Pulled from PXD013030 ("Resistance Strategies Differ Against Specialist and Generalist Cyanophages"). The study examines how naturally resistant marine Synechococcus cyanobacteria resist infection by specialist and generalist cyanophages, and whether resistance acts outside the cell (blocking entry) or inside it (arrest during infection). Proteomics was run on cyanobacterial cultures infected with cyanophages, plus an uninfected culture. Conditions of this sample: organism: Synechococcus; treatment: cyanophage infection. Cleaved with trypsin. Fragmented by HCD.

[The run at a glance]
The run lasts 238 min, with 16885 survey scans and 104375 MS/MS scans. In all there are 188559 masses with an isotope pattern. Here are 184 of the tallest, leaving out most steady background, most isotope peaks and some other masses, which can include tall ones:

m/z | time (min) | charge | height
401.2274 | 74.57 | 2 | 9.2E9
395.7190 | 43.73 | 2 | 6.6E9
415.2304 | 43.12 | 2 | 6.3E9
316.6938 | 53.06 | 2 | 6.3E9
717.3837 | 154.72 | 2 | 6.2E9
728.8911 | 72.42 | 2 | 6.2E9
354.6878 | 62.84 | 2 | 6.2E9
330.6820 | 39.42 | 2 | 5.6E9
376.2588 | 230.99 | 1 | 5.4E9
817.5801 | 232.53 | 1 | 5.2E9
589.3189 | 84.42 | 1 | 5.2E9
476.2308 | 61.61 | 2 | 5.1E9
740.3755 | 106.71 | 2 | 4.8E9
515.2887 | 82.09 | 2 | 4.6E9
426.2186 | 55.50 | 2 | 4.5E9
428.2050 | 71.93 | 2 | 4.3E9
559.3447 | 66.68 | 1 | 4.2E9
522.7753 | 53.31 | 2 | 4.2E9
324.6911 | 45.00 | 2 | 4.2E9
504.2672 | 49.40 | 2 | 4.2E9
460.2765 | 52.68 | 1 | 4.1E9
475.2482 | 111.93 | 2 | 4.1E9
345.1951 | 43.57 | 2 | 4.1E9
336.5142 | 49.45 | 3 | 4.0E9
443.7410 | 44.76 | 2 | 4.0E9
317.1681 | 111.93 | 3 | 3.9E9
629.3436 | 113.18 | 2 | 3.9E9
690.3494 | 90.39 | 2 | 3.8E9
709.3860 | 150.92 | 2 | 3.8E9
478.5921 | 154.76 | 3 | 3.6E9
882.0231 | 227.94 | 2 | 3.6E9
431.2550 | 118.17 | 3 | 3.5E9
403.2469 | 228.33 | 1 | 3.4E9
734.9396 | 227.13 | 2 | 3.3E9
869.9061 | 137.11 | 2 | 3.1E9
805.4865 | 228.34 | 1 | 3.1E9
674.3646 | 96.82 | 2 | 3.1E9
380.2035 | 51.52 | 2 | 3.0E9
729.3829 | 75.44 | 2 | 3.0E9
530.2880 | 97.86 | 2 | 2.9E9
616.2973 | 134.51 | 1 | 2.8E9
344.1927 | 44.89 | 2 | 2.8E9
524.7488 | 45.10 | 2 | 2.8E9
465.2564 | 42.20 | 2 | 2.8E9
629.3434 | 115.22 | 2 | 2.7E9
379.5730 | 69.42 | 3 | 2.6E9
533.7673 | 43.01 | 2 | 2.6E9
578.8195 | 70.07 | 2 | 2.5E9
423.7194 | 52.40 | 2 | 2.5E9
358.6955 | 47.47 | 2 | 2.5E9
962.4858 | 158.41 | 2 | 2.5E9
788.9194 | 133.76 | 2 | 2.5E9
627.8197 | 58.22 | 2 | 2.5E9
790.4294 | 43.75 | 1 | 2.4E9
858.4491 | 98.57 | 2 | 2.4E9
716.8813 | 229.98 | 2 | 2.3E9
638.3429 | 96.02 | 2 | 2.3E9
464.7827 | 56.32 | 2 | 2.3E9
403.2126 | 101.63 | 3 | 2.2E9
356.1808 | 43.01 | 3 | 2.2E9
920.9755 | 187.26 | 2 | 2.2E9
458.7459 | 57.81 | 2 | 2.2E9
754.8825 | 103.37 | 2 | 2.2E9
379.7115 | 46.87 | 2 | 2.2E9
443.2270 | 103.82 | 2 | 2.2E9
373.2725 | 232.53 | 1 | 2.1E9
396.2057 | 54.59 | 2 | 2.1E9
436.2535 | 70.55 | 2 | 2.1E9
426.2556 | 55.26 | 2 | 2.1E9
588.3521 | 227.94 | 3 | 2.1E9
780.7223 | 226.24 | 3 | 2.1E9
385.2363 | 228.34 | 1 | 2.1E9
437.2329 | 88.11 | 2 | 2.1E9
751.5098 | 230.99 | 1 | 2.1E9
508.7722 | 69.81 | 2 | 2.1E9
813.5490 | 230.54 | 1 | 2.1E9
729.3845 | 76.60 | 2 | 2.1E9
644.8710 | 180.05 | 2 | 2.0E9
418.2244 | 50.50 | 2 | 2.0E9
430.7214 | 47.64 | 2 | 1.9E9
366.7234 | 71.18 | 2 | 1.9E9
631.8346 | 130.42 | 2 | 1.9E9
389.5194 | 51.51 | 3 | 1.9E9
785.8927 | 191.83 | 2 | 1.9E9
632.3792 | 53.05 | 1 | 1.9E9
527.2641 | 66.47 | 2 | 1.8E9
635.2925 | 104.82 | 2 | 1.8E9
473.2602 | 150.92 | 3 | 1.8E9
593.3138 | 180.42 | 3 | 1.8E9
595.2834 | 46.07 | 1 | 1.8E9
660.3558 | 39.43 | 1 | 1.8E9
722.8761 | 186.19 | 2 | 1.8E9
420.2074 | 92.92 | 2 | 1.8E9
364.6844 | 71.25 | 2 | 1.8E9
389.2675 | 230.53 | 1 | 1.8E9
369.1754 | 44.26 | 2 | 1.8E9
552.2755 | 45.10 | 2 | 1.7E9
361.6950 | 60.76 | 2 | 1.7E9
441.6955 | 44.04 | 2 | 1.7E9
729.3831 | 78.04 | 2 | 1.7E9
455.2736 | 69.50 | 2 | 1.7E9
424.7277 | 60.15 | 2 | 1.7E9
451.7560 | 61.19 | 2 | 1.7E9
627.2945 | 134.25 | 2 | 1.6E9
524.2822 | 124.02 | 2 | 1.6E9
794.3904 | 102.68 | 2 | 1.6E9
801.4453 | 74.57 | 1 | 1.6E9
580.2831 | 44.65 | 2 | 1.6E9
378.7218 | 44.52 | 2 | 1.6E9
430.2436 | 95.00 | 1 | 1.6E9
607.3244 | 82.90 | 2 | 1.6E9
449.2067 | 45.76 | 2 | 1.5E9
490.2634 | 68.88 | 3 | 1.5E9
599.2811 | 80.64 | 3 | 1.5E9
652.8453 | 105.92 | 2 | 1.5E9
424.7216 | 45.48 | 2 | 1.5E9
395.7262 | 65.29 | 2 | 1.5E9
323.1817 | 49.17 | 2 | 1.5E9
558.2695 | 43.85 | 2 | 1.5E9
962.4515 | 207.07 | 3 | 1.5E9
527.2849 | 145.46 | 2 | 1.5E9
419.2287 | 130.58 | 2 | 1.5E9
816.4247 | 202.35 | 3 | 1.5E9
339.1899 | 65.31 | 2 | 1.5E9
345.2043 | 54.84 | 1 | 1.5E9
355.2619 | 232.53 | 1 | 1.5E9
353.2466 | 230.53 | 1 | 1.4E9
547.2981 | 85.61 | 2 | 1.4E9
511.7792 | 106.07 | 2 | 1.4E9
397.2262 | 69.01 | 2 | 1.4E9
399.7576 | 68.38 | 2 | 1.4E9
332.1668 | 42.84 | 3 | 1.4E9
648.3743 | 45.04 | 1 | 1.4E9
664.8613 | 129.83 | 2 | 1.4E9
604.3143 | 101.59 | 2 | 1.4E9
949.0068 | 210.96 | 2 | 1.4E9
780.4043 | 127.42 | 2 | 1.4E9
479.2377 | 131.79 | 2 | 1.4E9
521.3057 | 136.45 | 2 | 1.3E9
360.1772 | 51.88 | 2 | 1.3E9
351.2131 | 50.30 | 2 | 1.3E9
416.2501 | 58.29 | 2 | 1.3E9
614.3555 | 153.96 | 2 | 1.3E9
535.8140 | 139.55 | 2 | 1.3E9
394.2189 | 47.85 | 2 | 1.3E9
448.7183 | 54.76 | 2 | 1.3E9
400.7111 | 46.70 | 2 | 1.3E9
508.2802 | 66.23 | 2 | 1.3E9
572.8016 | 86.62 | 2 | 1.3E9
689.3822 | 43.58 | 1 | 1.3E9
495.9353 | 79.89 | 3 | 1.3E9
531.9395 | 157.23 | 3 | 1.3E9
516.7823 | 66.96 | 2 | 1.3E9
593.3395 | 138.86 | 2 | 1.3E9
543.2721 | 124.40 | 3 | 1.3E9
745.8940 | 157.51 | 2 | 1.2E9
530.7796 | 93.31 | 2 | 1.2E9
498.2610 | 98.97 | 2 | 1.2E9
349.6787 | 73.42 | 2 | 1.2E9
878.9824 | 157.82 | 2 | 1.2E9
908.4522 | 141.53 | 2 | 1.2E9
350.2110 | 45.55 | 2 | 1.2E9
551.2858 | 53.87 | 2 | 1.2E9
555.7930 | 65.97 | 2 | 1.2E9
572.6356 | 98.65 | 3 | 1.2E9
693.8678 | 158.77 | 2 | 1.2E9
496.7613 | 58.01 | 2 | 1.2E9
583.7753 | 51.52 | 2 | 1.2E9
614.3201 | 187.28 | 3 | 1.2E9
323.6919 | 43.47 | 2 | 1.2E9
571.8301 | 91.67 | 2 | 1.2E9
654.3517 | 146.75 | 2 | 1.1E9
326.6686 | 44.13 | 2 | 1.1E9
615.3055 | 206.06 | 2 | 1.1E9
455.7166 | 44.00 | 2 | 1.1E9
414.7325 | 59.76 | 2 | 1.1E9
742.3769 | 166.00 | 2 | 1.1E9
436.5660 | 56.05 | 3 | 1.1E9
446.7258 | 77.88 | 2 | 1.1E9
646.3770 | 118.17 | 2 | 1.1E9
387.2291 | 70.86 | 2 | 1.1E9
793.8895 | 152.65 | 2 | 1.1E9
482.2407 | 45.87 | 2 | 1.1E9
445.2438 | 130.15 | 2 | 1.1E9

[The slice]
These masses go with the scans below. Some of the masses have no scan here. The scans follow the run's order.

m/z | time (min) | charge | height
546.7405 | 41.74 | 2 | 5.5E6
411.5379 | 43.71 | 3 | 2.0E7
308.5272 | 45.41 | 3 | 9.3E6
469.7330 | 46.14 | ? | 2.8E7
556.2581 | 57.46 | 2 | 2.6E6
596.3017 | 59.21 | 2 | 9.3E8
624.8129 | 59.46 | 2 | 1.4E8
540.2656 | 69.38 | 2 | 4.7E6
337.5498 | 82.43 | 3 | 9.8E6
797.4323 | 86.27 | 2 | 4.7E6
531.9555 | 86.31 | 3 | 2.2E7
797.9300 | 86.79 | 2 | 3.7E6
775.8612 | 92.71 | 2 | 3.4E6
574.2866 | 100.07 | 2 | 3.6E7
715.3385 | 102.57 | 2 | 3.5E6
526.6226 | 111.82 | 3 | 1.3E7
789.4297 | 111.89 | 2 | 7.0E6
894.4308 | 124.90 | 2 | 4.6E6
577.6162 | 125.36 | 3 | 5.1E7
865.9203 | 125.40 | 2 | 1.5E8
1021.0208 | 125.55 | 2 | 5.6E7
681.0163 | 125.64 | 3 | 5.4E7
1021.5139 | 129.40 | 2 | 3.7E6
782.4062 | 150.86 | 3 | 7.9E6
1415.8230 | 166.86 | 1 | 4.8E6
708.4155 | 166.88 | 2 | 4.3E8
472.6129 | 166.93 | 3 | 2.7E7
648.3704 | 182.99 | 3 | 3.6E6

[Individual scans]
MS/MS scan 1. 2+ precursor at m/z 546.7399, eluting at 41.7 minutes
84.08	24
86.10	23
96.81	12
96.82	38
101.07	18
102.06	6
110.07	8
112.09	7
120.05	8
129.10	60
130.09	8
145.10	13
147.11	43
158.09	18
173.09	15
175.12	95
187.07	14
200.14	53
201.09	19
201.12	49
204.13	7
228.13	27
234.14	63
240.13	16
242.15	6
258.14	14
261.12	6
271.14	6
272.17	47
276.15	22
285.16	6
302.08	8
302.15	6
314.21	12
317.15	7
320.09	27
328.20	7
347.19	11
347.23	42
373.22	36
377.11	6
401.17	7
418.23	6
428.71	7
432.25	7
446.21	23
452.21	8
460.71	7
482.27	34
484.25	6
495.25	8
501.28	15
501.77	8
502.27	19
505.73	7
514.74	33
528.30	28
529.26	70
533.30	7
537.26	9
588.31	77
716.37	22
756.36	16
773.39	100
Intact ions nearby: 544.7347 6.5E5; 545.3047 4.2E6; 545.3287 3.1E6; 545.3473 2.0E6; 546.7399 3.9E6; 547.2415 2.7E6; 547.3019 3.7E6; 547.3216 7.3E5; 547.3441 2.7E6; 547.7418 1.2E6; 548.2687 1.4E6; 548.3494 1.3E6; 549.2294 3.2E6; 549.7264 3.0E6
Annotated peaks:
773.39	y7
175.12	y1
588.31	y5
272.17	y2
373.22	y3
514.74	p-CH4SO++
320.09	b3
716.37	y6
101.07	Q immonium
158.09	y1-NH3
756.36	y7-NH3
501.28	y4
452.21	y8-NH3++
302.08	b3-H2O
428.71	y8-CH4SO++
460.71	y8++
317.15	int(SQT)
112.09	R-NH3 immonium
484.25	y4-NH3
377.11	b4
Candidate: DGM(+15.99)GQSQTPR (prob. 99%)

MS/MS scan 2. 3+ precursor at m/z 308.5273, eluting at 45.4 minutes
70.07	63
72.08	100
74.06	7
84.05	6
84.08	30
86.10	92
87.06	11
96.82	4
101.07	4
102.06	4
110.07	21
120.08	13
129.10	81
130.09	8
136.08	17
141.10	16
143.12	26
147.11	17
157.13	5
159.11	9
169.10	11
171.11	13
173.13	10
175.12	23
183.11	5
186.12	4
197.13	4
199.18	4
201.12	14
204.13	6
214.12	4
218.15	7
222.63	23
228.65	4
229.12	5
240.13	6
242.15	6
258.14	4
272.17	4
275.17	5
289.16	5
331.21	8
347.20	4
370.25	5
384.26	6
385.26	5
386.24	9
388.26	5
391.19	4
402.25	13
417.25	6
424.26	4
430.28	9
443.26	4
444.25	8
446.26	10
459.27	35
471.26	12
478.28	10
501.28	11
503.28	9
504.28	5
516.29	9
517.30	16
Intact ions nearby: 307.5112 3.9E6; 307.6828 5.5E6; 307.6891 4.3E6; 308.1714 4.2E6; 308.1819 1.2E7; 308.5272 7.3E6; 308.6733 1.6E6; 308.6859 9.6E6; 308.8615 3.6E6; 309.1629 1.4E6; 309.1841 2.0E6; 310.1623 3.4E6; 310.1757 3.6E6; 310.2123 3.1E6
Annotated peaks:
72.08	V immonium
86.10	L/I immonium
70.07	P immonium
175.12	y1
141.10	a2
169.10	b2
240.13	int(VSA-H2O)
385.26	y3
228.65	y4++
258.14	int(VSA)
272.17	y5++
Candidate: PALVSAPLR (prob. 30%) / other (prob. 70%)

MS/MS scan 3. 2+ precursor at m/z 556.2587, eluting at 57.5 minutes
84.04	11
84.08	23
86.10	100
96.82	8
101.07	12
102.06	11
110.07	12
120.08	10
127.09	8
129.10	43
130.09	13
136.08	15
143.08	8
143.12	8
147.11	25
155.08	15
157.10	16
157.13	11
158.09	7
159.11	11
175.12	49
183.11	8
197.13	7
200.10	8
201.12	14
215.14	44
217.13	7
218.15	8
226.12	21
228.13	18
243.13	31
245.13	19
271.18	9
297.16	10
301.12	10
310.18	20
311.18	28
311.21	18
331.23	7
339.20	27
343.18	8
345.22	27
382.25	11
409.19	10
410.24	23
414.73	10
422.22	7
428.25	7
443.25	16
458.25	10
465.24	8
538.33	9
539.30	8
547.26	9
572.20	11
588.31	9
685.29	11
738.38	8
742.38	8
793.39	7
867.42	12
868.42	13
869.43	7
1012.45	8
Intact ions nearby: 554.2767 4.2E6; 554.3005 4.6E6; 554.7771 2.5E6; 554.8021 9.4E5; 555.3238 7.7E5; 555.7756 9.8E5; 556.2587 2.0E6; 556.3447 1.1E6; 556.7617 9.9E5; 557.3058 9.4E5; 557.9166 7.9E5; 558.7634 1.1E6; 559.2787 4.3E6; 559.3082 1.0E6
Annotated peaks:
86.10	L/I immonium
129.10	a2
147.11	y1
84.08	K-NH3 immonium
228.13	b3
157.10	b2
130.09	y1-NH3
101.07	Q immonium
84.04	Q-NH3 immonium
685.29	y5
572.20	y4
547.26	p-H2O++
1012.45	y9
738.38	b8-CH4SO
200.10	int(GAA)
Candidate: VGAAQIDM(+15.99)M(+31.99)K (prob. 75%) / other (prob. 25%)

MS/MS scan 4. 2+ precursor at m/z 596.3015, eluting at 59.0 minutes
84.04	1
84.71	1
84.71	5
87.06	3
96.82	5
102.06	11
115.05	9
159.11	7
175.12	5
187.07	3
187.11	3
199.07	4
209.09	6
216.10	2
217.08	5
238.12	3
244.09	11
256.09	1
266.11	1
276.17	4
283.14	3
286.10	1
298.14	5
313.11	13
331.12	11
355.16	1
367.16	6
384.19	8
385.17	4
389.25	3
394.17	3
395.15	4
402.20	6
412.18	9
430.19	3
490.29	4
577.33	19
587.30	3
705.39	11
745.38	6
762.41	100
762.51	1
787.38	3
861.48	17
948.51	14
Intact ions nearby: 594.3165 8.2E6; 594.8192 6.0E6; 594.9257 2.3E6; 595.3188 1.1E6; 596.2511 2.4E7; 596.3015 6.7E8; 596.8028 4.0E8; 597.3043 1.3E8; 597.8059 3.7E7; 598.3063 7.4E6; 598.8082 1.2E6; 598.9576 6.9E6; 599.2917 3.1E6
Annotated peaks:
762.41	y7
577.33	y5
861.48	y8
948.51	y9
313.11	b4-H2O
244.09	b3
705.39	y6
102.06	E immonium
331.12	b4
115.05	b2
412.18	b5-H2O
159.11	int(SV-CO)
402.20	a5
745.38	y7-NH3
217.08	int(ES)
175.12	y1
490.29	y4
276.17	y2
199.07	int(ES-H2O)
430.19	b5
389.25	y3
187.07	int(GE)
587.30	p-H2O++
87.06	a2
187.11	int(SV)
216.10	a3
84.04	E-H2O immonium
Candidate: GGESVGQSTLTR (prob. 99%)

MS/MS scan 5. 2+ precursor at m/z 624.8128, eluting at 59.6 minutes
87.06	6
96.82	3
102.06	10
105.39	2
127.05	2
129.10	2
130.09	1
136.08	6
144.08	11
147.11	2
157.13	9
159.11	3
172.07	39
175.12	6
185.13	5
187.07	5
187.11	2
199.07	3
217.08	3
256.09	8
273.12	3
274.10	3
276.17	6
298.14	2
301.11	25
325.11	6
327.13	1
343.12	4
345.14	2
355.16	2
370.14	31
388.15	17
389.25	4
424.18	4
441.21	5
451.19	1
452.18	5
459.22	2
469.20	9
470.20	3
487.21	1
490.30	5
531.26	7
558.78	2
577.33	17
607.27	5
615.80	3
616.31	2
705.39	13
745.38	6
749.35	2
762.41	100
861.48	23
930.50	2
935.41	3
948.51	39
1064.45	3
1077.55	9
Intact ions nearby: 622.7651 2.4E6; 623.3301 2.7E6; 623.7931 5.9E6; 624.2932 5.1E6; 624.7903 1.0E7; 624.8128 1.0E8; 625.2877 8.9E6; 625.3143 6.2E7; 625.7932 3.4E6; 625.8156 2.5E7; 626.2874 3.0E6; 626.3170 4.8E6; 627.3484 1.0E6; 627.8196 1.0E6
Against scan 4, the neutral mass is about 57.02 Da heavier. The peaks in common include that scan's y2, y3, y4, y5, y6, y7, y8 and y9. Shifted by that mass: scan 4's b2 to 172.07, b3 to 301.11, b4 to 388.15, b5 to 487.21.
Annotated peaks:
762.41	y7
172.07	b2
948.51	y9
370.14	b4-H2O
301.11	b3
861.48	y8
577.33	y5
388.15	b4
705.39	y6
144.08	a2
102.06	E immonium
469.20	b5-H2O
1077.55	y10
256.09	int(GES-H2O)
175.12	y1
87.06	a1
276.17	y2
745.38	y7-NH3
490.30	y4
187.07	int(GE)
389.25	y3
615.80	p-H2O++
199.07	int(ES-H2O)
274.10	int(GES)
217.08	int(ES)
273.12	a3
159.11	int(SV-CO)
459.22	a5
187.11	int(SV)
558.78	y11-H2O++
930.50	y9-H2O
487.21	b5
Candidate: (+57.02)-GGESVGQSTLTR (prob. 70%) / other (prob. 30%)

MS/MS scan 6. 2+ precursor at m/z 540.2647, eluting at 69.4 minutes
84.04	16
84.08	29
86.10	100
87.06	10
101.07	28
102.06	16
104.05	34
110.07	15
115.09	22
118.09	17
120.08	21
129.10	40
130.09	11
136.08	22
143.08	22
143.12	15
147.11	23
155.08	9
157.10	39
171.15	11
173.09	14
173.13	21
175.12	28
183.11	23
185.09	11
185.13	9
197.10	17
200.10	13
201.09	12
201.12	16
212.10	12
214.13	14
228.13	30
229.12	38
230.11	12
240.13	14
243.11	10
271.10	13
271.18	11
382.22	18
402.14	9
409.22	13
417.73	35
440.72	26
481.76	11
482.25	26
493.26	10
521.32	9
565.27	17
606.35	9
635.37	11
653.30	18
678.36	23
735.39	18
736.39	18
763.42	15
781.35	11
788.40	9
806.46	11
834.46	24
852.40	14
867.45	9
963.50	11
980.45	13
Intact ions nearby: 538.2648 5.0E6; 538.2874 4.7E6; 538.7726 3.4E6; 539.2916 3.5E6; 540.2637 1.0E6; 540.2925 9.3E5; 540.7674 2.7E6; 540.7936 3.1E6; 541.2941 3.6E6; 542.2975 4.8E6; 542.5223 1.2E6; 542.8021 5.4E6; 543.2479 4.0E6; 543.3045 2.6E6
Annotated peaks:
86.10	L/I immonium
129.10	a2
157.10	b2
104.05	M immonium
228.13	b3
84.08	K-NH3 immonium
101.07	Q immonium
147.11	y1
653.30	y5
84.04	Q-NH3 immonium
852.40	y7
980.45	y9
200.10	int(GAA)
409.22	b5-H2O
781.35	y6
130.09	y1-NH3
788.40	y7-CH4SO
Candidate: VGAAQIDMM(+15.99)K (prob. 50%) / VGAAQIDM(+15.99)MK (prob. 50%)
Probably co-isolated: AASLEITSTGK (2+, m/z 539.29): b2 143.08, b3 230.11, y5 493.26, y6 606.35, y7 735.39

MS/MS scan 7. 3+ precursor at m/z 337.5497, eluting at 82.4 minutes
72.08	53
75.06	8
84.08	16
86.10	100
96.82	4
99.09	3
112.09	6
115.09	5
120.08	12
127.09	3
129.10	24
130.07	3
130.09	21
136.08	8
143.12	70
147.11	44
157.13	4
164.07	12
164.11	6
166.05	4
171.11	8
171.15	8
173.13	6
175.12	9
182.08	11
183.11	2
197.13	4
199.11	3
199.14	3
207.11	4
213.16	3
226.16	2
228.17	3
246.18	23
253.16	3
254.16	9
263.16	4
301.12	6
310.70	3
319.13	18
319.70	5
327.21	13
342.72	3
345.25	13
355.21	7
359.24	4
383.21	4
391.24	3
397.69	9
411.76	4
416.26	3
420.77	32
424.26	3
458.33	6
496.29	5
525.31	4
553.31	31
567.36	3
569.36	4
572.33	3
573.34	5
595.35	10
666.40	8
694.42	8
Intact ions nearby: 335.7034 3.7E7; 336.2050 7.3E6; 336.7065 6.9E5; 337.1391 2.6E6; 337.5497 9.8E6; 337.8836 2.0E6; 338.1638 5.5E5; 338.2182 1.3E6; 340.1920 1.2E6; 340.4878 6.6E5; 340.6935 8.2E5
Annotated peaks:
86.10	L/I immonium
143.12	a2
72.08	V immonium
147.11	y1
420.77	y7++
553.31	b5
129.10	y1-H2O
246.18	y2
130.09	y1-NH3
84.08	K-NH3 immonium
327.21	b3
345.25	y3
254.16	int(RP)
171.15	int(VV-CO)
171.11	b2
666.40	b6
112.09	R-NH3 immonium
173.13	y3++
458.33	y4
164.11	b3++
496.29	int(IRPE)
525.31	a5
383.21	int(RPE)
569.36	y5-H2O
411.76	y7-H2O++
199.14	int(VV)
213.16	int(LV)
342.72	y6++
228.17	y2-H2O
424.26	b4
Candidate: GIRPELVVK (prob. 99%)

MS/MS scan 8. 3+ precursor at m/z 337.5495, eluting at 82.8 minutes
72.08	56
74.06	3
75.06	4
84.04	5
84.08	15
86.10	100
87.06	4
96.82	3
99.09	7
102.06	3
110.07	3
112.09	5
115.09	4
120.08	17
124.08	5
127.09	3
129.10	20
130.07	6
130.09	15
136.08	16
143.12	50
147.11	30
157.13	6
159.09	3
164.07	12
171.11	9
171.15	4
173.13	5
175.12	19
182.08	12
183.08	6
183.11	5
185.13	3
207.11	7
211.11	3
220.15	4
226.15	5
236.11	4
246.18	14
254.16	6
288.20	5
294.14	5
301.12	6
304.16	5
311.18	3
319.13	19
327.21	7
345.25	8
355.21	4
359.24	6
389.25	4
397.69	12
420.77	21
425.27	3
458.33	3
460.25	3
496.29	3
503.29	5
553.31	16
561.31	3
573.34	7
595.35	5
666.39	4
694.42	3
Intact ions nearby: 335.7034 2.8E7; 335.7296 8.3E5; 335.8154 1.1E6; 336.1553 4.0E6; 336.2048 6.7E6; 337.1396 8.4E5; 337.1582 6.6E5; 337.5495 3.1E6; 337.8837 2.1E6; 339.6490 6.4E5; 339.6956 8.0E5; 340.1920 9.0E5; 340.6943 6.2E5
The same precursor as scan 7 and at about the same time. Shared peaks include scan 7's b3, b5, b6, y1, y2, y3++, y4 and y7++.
Annotated peaks:
86.10	L/I immonium
72.08	V immonium
143.12	a2
147.11	y1
420.77	y7++
129.10	y1-H2O
553.31	b5
84.08	K-NH3 immonium
130.09	y1-NH3
246.18	y2
171.11	b2
327.21	b3
254.16	int(RP)
84.04	E-H2O immonium
112.09	R-NH3 immonium
173.13	y3++
666.39	b6
458.33	y4
102.06	E immonium
74.06	y1++
496.29	int(IRPE)
Candidate: GIRPELVVK (prob. 99%)

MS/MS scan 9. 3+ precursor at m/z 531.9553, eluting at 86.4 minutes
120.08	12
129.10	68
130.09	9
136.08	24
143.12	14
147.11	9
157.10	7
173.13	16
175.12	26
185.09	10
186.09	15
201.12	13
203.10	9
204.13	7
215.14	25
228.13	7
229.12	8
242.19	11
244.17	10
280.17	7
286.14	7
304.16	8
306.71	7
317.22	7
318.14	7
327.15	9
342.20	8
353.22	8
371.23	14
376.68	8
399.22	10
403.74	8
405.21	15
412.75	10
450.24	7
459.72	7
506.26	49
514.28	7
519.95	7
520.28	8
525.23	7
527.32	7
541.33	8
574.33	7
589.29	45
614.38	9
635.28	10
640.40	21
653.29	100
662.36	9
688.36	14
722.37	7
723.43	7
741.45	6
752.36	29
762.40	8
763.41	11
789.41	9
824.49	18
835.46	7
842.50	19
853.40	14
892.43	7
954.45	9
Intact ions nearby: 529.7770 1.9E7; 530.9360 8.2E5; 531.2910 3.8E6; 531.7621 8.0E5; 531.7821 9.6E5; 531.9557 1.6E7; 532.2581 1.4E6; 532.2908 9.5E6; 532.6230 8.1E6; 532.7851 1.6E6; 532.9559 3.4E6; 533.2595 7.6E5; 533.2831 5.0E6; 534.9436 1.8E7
Annotated peaks:
653.29	y5
129.10	int(GV-CO)
506.26	y4
589.29	y5-CH4SO
752.36	y6
175.12	y1
640.40	b6
842.50	b8
824.49	b8-H2O
173.13	int(VT-CO)
405.21	y3
688.36	y6-CH4SO
853.40	y7
371.23	b3
201.12	int(VT)
242.19	b2
399.22	int(EIGV)
635.28	y5-H2O
185.09	int(TT-H2O)
412.75	b8-H2O++
203.10	int(TT)
954.45	y8
789.41	y7-CH4SO
327.15	y5++
376.68	y6++
304.16	y2
541.33	b5
353.22	b3-H2O
157.10	int(GV)
723.43	b7-H2O
318.14	y5-H2O++
741.45	b7
Candidate: LKEIGVTTVM(+15.99)TTER (prob. 98%)

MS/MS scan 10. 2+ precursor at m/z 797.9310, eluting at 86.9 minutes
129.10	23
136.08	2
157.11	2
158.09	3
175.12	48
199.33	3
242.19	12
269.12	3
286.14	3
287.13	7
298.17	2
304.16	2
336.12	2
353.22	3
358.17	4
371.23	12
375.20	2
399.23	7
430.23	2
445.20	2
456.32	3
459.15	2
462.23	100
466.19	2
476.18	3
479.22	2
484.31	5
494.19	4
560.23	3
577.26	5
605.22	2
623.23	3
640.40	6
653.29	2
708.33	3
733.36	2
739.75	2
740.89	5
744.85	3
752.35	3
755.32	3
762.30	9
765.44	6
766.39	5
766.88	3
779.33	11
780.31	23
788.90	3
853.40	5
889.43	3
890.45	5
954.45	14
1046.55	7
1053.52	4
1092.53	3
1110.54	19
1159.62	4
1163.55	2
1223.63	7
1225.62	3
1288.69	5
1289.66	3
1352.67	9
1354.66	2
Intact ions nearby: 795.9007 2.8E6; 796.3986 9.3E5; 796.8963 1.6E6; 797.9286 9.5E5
Annotated peaks:
175.12	y1
1110.54	y10
954.45	y8
371.23	b3
242.19	b2
1352.67	y12
287.13	y2-NH3
399.23	int(EIGV)
1223.63	y11
1046.55	y10-CH4SO
640.40	b6
484.31	b4
853.40	y7
740.89	y13++
890.45	y8-CH4SO
1159.62	y11-CH4SO
1053.52	y9
353.22	b3-H2O
158.09	y1-NH3
1092.53	y10-H2O
456.32	a4
304.16	y2
157.11	y1-H2O
653.29	y5
Candidate: LKEIGVTTVM(+15.99)TTER at M+1 (prob. 99%)

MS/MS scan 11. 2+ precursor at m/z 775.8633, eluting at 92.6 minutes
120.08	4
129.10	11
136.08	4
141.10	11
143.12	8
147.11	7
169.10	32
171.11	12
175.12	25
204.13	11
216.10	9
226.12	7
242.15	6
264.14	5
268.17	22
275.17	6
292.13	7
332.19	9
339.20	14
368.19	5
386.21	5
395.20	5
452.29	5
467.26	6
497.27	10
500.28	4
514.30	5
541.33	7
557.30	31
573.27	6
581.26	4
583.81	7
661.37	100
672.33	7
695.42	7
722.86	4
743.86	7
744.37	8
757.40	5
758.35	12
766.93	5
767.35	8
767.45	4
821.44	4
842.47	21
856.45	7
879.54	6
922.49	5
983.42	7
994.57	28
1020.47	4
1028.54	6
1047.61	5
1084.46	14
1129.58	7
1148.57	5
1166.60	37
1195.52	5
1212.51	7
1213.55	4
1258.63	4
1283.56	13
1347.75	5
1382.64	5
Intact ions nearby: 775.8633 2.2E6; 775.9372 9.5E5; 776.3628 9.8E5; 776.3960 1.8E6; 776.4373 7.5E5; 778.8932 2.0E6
Annotated peaks:
169.10	b2
268.17	b3
339.20	b4
1084.46	y9
1283.56	y11
141.10	a2
129.10	y1-H2O
744.37	p-CH4SO++ 13C
767.35	y6
743.86	p-CH4SO++
147.11	y1
983.42	y8
1212.51	y10
242.15	int(AVA)
467.26	b5
1382.64	y12
395.20	y3
581.26	y5
Candidate: PAVAQTSEWADM(+15.99)TK (prob. 99%)

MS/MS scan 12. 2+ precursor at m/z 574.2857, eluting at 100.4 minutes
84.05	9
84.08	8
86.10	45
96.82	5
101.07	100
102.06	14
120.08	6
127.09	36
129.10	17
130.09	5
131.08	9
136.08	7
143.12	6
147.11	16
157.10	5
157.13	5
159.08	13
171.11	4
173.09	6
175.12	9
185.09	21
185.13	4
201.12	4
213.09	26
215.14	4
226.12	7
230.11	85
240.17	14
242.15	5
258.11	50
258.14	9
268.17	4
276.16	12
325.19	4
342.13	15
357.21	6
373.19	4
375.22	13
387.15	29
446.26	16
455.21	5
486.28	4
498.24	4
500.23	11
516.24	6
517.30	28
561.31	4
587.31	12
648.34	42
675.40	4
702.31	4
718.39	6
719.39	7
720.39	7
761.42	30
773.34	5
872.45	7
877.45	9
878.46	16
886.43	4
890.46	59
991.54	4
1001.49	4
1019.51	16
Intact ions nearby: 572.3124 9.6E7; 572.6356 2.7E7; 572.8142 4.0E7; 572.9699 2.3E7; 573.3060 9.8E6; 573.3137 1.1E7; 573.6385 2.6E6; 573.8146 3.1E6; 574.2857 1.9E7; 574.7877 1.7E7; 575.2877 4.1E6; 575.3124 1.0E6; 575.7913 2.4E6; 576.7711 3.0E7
Annotated peaks: no ion series assigned
Candidate: unidentified

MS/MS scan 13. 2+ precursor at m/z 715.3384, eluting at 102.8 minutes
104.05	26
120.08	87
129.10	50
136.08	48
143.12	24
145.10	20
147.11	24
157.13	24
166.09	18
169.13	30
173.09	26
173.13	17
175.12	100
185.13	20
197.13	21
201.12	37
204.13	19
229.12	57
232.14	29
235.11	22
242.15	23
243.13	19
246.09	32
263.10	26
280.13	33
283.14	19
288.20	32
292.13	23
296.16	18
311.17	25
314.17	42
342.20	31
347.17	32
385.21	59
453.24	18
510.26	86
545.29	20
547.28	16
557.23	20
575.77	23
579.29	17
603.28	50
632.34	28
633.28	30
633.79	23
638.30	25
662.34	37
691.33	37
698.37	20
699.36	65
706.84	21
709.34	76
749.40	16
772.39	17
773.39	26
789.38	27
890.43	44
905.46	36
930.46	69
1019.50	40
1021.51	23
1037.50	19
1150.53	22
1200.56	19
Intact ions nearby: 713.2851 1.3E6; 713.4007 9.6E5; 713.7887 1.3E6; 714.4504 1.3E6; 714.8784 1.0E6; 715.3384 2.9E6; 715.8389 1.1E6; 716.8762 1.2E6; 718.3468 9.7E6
Annotated peaks:
120.08	F immonium
510.26	b9++
709.34	b6
136.08	Y immonium
1019.50	b9
691.33	b6-H2O
905.46	b8
280.13	y2
104.05	M immonium
263.10	y2-NH3
638.30	b5
311.17	int(PVN)
575.77	b10++
1150.53	b10
453.24	b8++
166.09	y1
Candidate: VYHHTAPVNMNF (prob. 99%)

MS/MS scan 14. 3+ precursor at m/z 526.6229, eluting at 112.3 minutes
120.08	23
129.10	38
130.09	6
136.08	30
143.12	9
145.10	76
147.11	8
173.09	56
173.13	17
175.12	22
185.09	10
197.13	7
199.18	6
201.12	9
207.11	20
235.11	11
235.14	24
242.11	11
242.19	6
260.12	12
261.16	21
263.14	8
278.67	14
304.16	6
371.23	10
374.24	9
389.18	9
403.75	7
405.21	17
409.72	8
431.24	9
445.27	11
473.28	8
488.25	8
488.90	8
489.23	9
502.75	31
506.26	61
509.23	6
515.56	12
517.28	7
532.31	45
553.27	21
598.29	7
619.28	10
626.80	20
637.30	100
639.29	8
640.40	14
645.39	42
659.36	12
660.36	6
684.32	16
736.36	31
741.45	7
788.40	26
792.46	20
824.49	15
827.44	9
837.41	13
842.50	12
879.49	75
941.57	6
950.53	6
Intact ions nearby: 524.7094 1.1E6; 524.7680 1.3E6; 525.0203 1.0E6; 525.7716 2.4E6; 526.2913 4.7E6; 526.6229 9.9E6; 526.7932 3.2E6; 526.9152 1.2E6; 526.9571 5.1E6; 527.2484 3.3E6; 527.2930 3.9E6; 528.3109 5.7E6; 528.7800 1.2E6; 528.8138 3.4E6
Compared with scan 9, the neutral mass is about 16.00 Da lighter. Recurring here: that scan's b3, b6, b7, b8, y1, y2, y3 and y4. Moved by the same mass: scan 9's y5 to 637.30, y6 to 736.36, y7 to 837.41.
Annotated peaks:
637.30	y5
506.26	y4
736.36	y6
175.12	y1
405.21	y3
824.49	b8-H2O
640.40	b6
837.41	y7
842.50	b8
371.23	b3
489.23	y4-NH3
488.25	y4-H2O
741.45	b7
242.19	b2
941.57	b9
304.16	y2
Candidate: LKEIGVTTVMTTER (prob. 99%)

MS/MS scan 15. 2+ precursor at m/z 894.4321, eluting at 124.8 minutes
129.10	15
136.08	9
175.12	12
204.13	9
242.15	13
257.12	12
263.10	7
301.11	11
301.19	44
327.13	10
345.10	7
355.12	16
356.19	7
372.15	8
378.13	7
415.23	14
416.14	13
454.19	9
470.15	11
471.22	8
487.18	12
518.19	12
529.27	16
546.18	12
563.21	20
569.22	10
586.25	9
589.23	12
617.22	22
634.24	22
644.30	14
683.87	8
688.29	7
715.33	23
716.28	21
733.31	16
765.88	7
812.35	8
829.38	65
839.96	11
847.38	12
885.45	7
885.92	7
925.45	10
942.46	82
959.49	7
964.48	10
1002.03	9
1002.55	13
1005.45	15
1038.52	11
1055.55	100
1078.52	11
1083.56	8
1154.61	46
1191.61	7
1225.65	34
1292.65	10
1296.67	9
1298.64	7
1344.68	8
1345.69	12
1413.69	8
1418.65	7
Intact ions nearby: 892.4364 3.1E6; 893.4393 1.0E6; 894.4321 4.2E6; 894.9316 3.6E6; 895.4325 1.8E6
Annotated peaks: no ion series assigned
Candidate: no reliable match

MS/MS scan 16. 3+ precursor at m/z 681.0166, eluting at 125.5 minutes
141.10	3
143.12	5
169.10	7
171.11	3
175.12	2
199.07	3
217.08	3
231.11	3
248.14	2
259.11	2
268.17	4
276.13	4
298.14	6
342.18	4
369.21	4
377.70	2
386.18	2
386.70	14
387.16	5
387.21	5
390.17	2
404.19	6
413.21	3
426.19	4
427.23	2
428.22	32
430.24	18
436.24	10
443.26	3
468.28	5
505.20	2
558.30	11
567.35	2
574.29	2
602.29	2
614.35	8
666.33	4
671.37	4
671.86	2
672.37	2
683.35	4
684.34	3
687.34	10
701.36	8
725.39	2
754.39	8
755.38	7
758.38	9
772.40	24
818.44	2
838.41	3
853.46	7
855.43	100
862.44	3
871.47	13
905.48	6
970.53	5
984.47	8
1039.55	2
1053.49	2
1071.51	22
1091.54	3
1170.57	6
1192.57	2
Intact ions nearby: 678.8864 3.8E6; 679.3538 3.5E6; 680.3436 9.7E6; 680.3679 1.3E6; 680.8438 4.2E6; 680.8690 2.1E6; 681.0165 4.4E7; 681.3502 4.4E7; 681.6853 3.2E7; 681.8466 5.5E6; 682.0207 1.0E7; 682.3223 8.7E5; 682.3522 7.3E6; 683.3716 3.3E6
Annotated peaks:
855.43	y8
428.22	y8++
772.40	b7
1071.51	y10
430.24	y4
871.47	b8
558.30	y5
687.34	y6
758.38	y7
701.36	b6
754.39	b7-H2O
984.47	y9
853.46	b8-H2O
169.10	int(PA)
755.38	b7-NH3
1170.57	y11
404.19	b3
298.14	int(EPA)
143.12	int(VA-CO)
970.53	b9
468.28	int(PTVAV)
369.21	int(PTVA)
683.35	b6-H2O
276.13	b2
141.10	int(PA-CO)
199.07	int(SE-H2O)
217.08	int(SE)
171.11	int(VA)
838.41	y8-NH3
413.21	y4-NH3
574.29	a5
259.11	b2-NH3
602.29	b5
567.35	int(PTVAVV)
386.18	b3-H2O
248.14	a2
175.12	y1
1053.49	y10-H2O
1039.55	b10-H2O
Candidate: QFQPTVAVVSEPAEQPASR (prob. 99%)

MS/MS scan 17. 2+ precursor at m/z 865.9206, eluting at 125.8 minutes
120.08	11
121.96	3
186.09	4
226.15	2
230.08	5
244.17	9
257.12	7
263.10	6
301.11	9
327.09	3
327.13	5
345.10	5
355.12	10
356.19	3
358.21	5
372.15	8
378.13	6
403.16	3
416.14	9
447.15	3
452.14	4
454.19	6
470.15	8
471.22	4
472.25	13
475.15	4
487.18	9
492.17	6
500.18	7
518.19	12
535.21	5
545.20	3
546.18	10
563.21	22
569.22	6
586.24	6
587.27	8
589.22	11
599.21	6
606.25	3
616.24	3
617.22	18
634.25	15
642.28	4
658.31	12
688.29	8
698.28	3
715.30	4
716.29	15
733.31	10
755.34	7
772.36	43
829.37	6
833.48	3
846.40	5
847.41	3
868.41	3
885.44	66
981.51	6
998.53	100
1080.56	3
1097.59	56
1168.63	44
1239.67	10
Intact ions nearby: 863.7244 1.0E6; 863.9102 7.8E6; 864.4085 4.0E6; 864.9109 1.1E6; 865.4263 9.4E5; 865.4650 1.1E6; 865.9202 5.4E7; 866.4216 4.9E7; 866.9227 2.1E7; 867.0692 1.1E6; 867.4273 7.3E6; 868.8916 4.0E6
Annotated peaks:
998.53	y9
885.44	y8
1097.59	y10
1168.63	y11
772.36	y7
563.21	b5
617.22	b6-NH3
634.25	b6
716.29	b7-NH3
472.25	y4
658.31	y6
120.08	F immonium
1239.67	y12
733.31	b7
546.18	b5-NH3
416.14	int(DDNA)
301.11	int(DNA)
244.17	y2
587.27	y5
372.15	int(DNAA)
257.12	int(NAA)
492.17	b4
829.37	b8-NH3
378.13	b3
981.51	y9-NH3
263.10	b2
345.10	int(DDN)
535.21	a5
358.21	y3
230.08	int(DN)
846.40	b8
186.09	int(NA)
475.15	b4-NH3
715.30	b7-H2O
356.19	int(NAAV)
616.24	b6-H2O
868.41	y8-NH3
1080.56	y10-NH3
545.20	b5-H2O
606.25	a6
226.15	y2-H2O
Candidate: FDDNAAVIINADNNPK (prob. 99%)

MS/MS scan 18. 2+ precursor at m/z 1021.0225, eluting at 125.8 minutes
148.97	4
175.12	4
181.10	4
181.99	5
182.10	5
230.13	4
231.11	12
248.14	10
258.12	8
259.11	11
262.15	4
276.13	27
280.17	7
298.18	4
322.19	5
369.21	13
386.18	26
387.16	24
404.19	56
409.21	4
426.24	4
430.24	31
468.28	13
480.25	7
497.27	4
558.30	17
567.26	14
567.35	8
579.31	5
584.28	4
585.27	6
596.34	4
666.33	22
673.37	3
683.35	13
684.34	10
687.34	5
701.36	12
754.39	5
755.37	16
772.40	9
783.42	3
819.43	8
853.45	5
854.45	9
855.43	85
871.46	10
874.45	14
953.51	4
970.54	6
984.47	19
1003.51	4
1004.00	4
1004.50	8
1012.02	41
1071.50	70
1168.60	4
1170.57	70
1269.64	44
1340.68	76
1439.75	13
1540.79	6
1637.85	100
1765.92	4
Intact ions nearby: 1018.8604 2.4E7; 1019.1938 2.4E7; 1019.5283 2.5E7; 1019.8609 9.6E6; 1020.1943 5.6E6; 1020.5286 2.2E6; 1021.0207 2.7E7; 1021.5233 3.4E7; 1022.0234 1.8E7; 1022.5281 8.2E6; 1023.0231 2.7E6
The same neutral mass as scan 16, at another charge and at about the same time. Shared peaks include that scan's y1, y4, y5, y6, y8, y9, y10 and y11.
Annotated peaks:
1637.85	y16
855.43	y8
1340.68	y13
1170.57	y11
1071.50	y10
404.19	b3
1269.64	y12
1012.02	p-H2O++
430.24	y4
276.13	b2
386.18	b3-H2O
387.16	b3-NH3
984.47	y9
558.30	y5
755.37	b7-NH3
874.45	y17-H2O++
1439.75	y14
468.28	int(PTVAV)
369.21	int(PTVA)
683.35	b6-H2O
701.36	b6
259.11	b2-NH3
248.14	a2
871.46	b8
772.40	b7
854.45	b8-NH3
819.43	y16++
567.35	int(PTVAVV)
258.12	b2-H2O
280.17	int(PTV-H2O)
1540.79	y15
970.54	b9
585.27	b5-NH3
754.39	b7-H2O
687.34	y6
853.45	b8-H2O
953.51	b9-NH3
584.28	b5-H2O
298.18	int(PTV)
175.12	y1
262.15	y2
1168.60	b11-H2O
673.37	a6
Candidate: QFQPTVAVVSEPAEQPASR (prob. 99%)

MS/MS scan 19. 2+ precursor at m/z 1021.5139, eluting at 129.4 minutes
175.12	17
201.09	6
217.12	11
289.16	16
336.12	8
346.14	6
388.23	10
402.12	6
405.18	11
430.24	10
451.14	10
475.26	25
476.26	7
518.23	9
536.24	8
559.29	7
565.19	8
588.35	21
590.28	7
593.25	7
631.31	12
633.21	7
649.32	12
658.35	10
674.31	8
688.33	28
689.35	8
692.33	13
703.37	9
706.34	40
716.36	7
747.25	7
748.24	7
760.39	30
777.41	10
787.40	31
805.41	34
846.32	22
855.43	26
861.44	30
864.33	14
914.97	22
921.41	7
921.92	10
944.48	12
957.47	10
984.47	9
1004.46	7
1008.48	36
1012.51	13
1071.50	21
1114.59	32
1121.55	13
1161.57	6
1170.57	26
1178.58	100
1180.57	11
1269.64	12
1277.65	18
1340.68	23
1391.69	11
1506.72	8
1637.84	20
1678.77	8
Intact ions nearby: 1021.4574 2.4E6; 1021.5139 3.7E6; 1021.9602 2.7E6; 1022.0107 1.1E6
Against scan 18, this peptide measures about 0.98 Da heavier. The peaks in common include scan 18's y4, y8, y9, y10, y11, y12, y13 and y16. Moved by the same mass: scan 18's b3 to 405.18.
Annotated peaks:
855.43	y8
1170.57	y11
1340.68	y13
1071.50	y10
1637.84	y16
175.12	y1
1012.51	p-H2O++
1269.64	y12
405.18	b3
430.24	y4
984.47	y9
Candidate: Q(+0.98)FQPTVAVVSEPAEQPASR (prob. 85%) / QFQ(+0.98)PTVAVVSEPAEQPASR (prob. 15%)

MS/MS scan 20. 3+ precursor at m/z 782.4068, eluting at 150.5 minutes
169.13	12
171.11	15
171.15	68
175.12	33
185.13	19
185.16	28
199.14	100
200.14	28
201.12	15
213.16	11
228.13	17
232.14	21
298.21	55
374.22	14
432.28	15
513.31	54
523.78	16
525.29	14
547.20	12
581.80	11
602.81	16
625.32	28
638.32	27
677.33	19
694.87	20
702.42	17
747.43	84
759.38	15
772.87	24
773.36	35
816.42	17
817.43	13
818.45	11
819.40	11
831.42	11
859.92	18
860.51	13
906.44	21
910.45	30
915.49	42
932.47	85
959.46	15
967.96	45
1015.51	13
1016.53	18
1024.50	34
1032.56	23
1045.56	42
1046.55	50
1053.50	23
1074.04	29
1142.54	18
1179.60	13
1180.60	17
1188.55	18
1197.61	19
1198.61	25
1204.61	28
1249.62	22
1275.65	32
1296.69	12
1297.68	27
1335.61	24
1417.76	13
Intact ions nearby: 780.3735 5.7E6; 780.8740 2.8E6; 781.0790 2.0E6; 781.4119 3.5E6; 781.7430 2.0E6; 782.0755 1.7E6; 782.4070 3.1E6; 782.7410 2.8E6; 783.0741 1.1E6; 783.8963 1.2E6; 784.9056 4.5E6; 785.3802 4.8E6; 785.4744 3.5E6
Annotated peaks:
199.14	b2
747.43	y7
171.15	a2
298.21	b3
513.31	y5
967.96	y19++
1024.50	y20++
175.12	y1
1275.65	y13
910.45	y18++
1074.04	y21++
1204.61	y12
185.16	int(VI-CO)
638.32	y13++
1032.56	y10
232.14	y2
694.87	y14++
185.13	int(IA)
859.92	y17++
816.42	y16++
602.81	y12++
171.11	int(IG)
759.38	y15++
374.22	y7++
1015.51	y20-H2O++
860.51	y8
213.16	int(VI)
Candidate: VVVIDTSNEIAGDGDIPHPAIGR (prob. 99%)

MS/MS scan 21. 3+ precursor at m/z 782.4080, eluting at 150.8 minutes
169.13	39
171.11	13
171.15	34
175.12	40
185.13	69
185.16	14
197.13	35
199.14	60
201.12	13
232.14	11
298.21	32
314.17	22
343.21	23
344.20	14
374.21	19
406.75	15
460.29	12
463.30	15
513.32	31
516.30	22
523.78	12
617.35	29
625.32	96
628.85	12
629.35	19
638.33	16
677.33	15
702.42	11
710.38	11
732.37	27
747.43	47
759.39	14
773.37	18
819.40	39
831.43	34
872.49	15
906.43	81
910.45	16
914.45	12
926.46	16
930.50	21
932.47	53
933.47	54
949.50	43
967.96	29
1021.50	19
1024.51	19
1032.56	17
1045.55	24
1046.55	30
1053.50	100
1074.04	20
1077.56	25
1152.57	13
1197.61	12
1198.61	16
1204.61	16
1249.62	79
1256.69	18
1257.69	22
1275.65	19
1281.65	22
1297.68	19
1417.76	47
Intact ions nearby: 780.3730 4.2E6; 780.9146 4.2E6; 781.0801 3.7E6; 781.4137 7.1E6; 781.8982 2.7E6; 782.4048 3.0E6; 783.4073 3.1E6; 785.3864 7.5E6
The same precursor as scan 20 and at about the same time. Recurring here: scan 20's y12, y13, y13++, y15++, y18++, y19++, y20++ and y21++.
Annotated peaks:
199.14	b2
747.43	y7
175.12	y1
171.15	a2
298.21	b3
513.32	y5
967.96	y19++
314.17	int(EIA)
1074.04	y21++
374.21	y7++
1024.51	y20++
1275.65	y13
1032.56	y10
910.45	y18++
638.33	y13++
1204.61	y12
759.39	y15++
232.14	y2
Candidate: VVVIDTSNEIAGDGDIPHPAIGR (prob. 99%)

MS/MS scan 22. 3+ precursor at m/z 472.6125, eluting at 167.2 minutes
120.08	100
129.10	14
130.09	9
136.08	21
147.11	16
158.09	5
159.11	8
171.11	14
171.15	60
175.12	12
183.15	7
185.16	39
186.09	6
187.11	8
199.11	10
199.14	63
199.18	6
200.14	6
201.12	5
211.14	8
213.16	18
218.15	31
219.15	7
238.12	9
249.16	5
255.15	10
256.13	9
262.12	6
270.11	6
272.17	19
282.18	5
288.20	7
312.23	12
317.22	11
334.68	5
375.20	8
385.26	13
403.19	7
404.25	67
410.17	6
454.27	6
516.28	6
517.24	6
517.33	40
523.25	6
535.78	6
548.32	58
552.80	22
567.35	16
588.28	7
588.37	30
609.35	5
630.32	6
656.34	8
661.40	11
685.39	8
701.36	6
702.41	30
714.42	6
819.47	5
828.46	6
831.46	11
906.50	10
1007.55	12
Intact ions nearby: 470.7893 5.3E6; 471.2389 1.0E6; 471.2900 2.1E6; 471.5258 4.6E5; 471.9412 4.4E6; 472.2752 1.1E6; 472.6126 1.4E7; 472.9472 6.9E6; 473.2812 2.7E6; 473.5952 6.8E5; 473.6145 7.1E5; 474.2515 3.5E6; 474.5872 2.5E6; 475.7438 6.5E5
Annotated peaks:
120.08	F immonium
404.25	y4
199.14	b2
171.15	a2
517.33	y5
185.16	int(VL-CO)
218.15	y2
588.37	y6
702.41	y7
552.80	y11++
213.16	int(VL)
147.11	y1
567.35	b6
129.10	y1-H2O
171.11	int(VA)
1007.55	y10
312.23	b3
317.22	y3
199.11	int(PT)
906.50	y9
130.09	y1-NH3
256.13	int(PTG)
238.12	int(PTG-H2O)
187.11	int(SV)
159.11	y3++
685.39	y7-NH3
211.14	int(LP)
183.15	int(LP-CO)
588.28	int(PTGFNA)
714.42	b7
186.09	int(NA)
262.12	int(FN)
828.46	b8
200.14	y2-H2O
609.35	y12++
158.09	int(NA-CO)
201.12	y2-NH3
Candidate: VVLPTGFNAISVAK (prob. 99%)

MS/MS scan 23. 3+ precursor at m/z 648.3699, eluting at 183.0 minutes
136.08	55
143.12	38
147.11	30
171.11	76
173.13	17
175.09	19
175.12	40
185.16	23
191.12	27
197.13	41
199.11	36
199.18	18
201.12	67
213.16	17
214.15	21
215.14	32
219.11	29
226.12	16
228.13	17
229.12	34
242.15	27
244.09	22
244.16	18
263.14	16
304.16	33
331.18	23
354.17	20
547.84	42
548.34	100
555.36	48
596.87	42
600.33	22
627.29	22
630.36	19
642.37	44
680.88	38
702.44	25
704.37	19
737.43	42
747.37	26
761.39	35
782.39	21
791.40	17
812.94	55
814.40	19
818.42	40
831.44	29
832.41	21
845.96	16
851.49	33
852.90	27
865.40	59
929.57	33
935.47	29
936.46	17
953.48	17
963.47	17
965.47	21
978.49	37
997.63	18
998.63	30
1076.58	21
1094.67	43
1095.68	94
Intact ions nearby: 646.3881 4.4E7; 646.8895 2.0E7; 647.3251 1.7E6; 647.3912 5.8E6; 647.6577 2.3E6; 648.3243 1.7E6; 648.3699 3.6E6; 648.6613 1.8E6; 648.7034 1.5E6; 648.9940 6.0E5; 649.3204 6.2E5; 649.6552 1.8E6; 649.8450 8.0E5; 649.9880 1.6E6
Annotated peaks:
555.36	y5
642.37	p-H2O+++
737.43	y14++
175.12	y1
680.88	y13++
851.49	y16++
929.57	y9
242.15	b2
702.44	y6
214.15	a2
354.17	b3-NH3
630.36	y12++
Candidate: QLEVITSDKGGLFPALVR (prob. 90%)

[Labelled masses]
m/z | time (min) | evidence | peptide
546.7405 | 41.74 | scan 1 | DGM(+15.99)GQSQTPR
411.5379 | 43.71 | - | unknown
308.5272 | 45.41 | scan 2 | PALVSAPLR (only a guess)
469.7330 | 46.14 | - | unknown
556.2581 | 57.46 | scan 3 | VGAAQIDM(+15.99)M(+31.99)K (uncertain)
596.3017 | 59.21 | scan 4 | GGESVGQSTLTR
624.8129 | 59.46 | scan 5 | (+57.02)-GGESVGQSTLTR (uncertain)
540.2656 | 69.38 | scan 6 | VGAAQIDMM(+15.99)K (site uncertain)
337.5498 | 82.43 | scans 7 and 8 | GIRPELVVK
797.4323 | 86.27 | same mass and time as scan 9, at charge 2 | LKEIGVTTVM(+15.99)TTER
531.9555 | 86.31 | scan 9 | LKEIGVTTVM(+15.99)TTER
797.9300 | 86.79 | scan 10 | LKEIGVTTVM(+15.99)TTER at M+1
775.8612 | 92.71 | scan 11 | PAVAQTSEWADM(+15.99)TK
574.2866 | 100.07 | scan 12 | unknown
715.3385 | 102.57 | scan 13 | VYHHTAPVNMNF
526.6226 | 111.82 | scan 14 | LKEIGVTTVMTTER
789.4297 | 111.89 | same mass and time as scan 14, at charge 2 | LKEIGVTTVMTTER
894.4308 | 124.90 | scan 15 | unknown
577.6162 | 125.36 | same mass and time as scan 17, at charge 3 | FDDNAAVIINADNNPK
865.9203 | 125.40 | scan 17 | FDDNAAVIINADNNPK
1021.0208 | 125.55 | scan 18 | QFQPTVAVVSEPAEQPASR
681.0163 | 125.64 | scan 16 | QFQPTVAVVSEPAEQPASR
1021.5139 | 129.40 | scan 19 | Q(+0.98)FQPTVAVVSEPAEQPASR (site uncertain)
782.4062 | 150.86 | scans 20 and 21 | VVVIDTSNEIAGDGDIPHPAIGR
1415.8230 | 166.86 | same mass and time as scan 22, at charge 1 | VVLPTGFNAISVAK
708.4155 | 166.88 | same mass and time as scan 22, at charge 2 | VVLPTGFNAISVAK
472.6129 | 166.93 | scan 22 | VVLPTGFNAISVAK
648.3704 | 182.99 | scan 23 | QLEVITSDKGGLFPALVR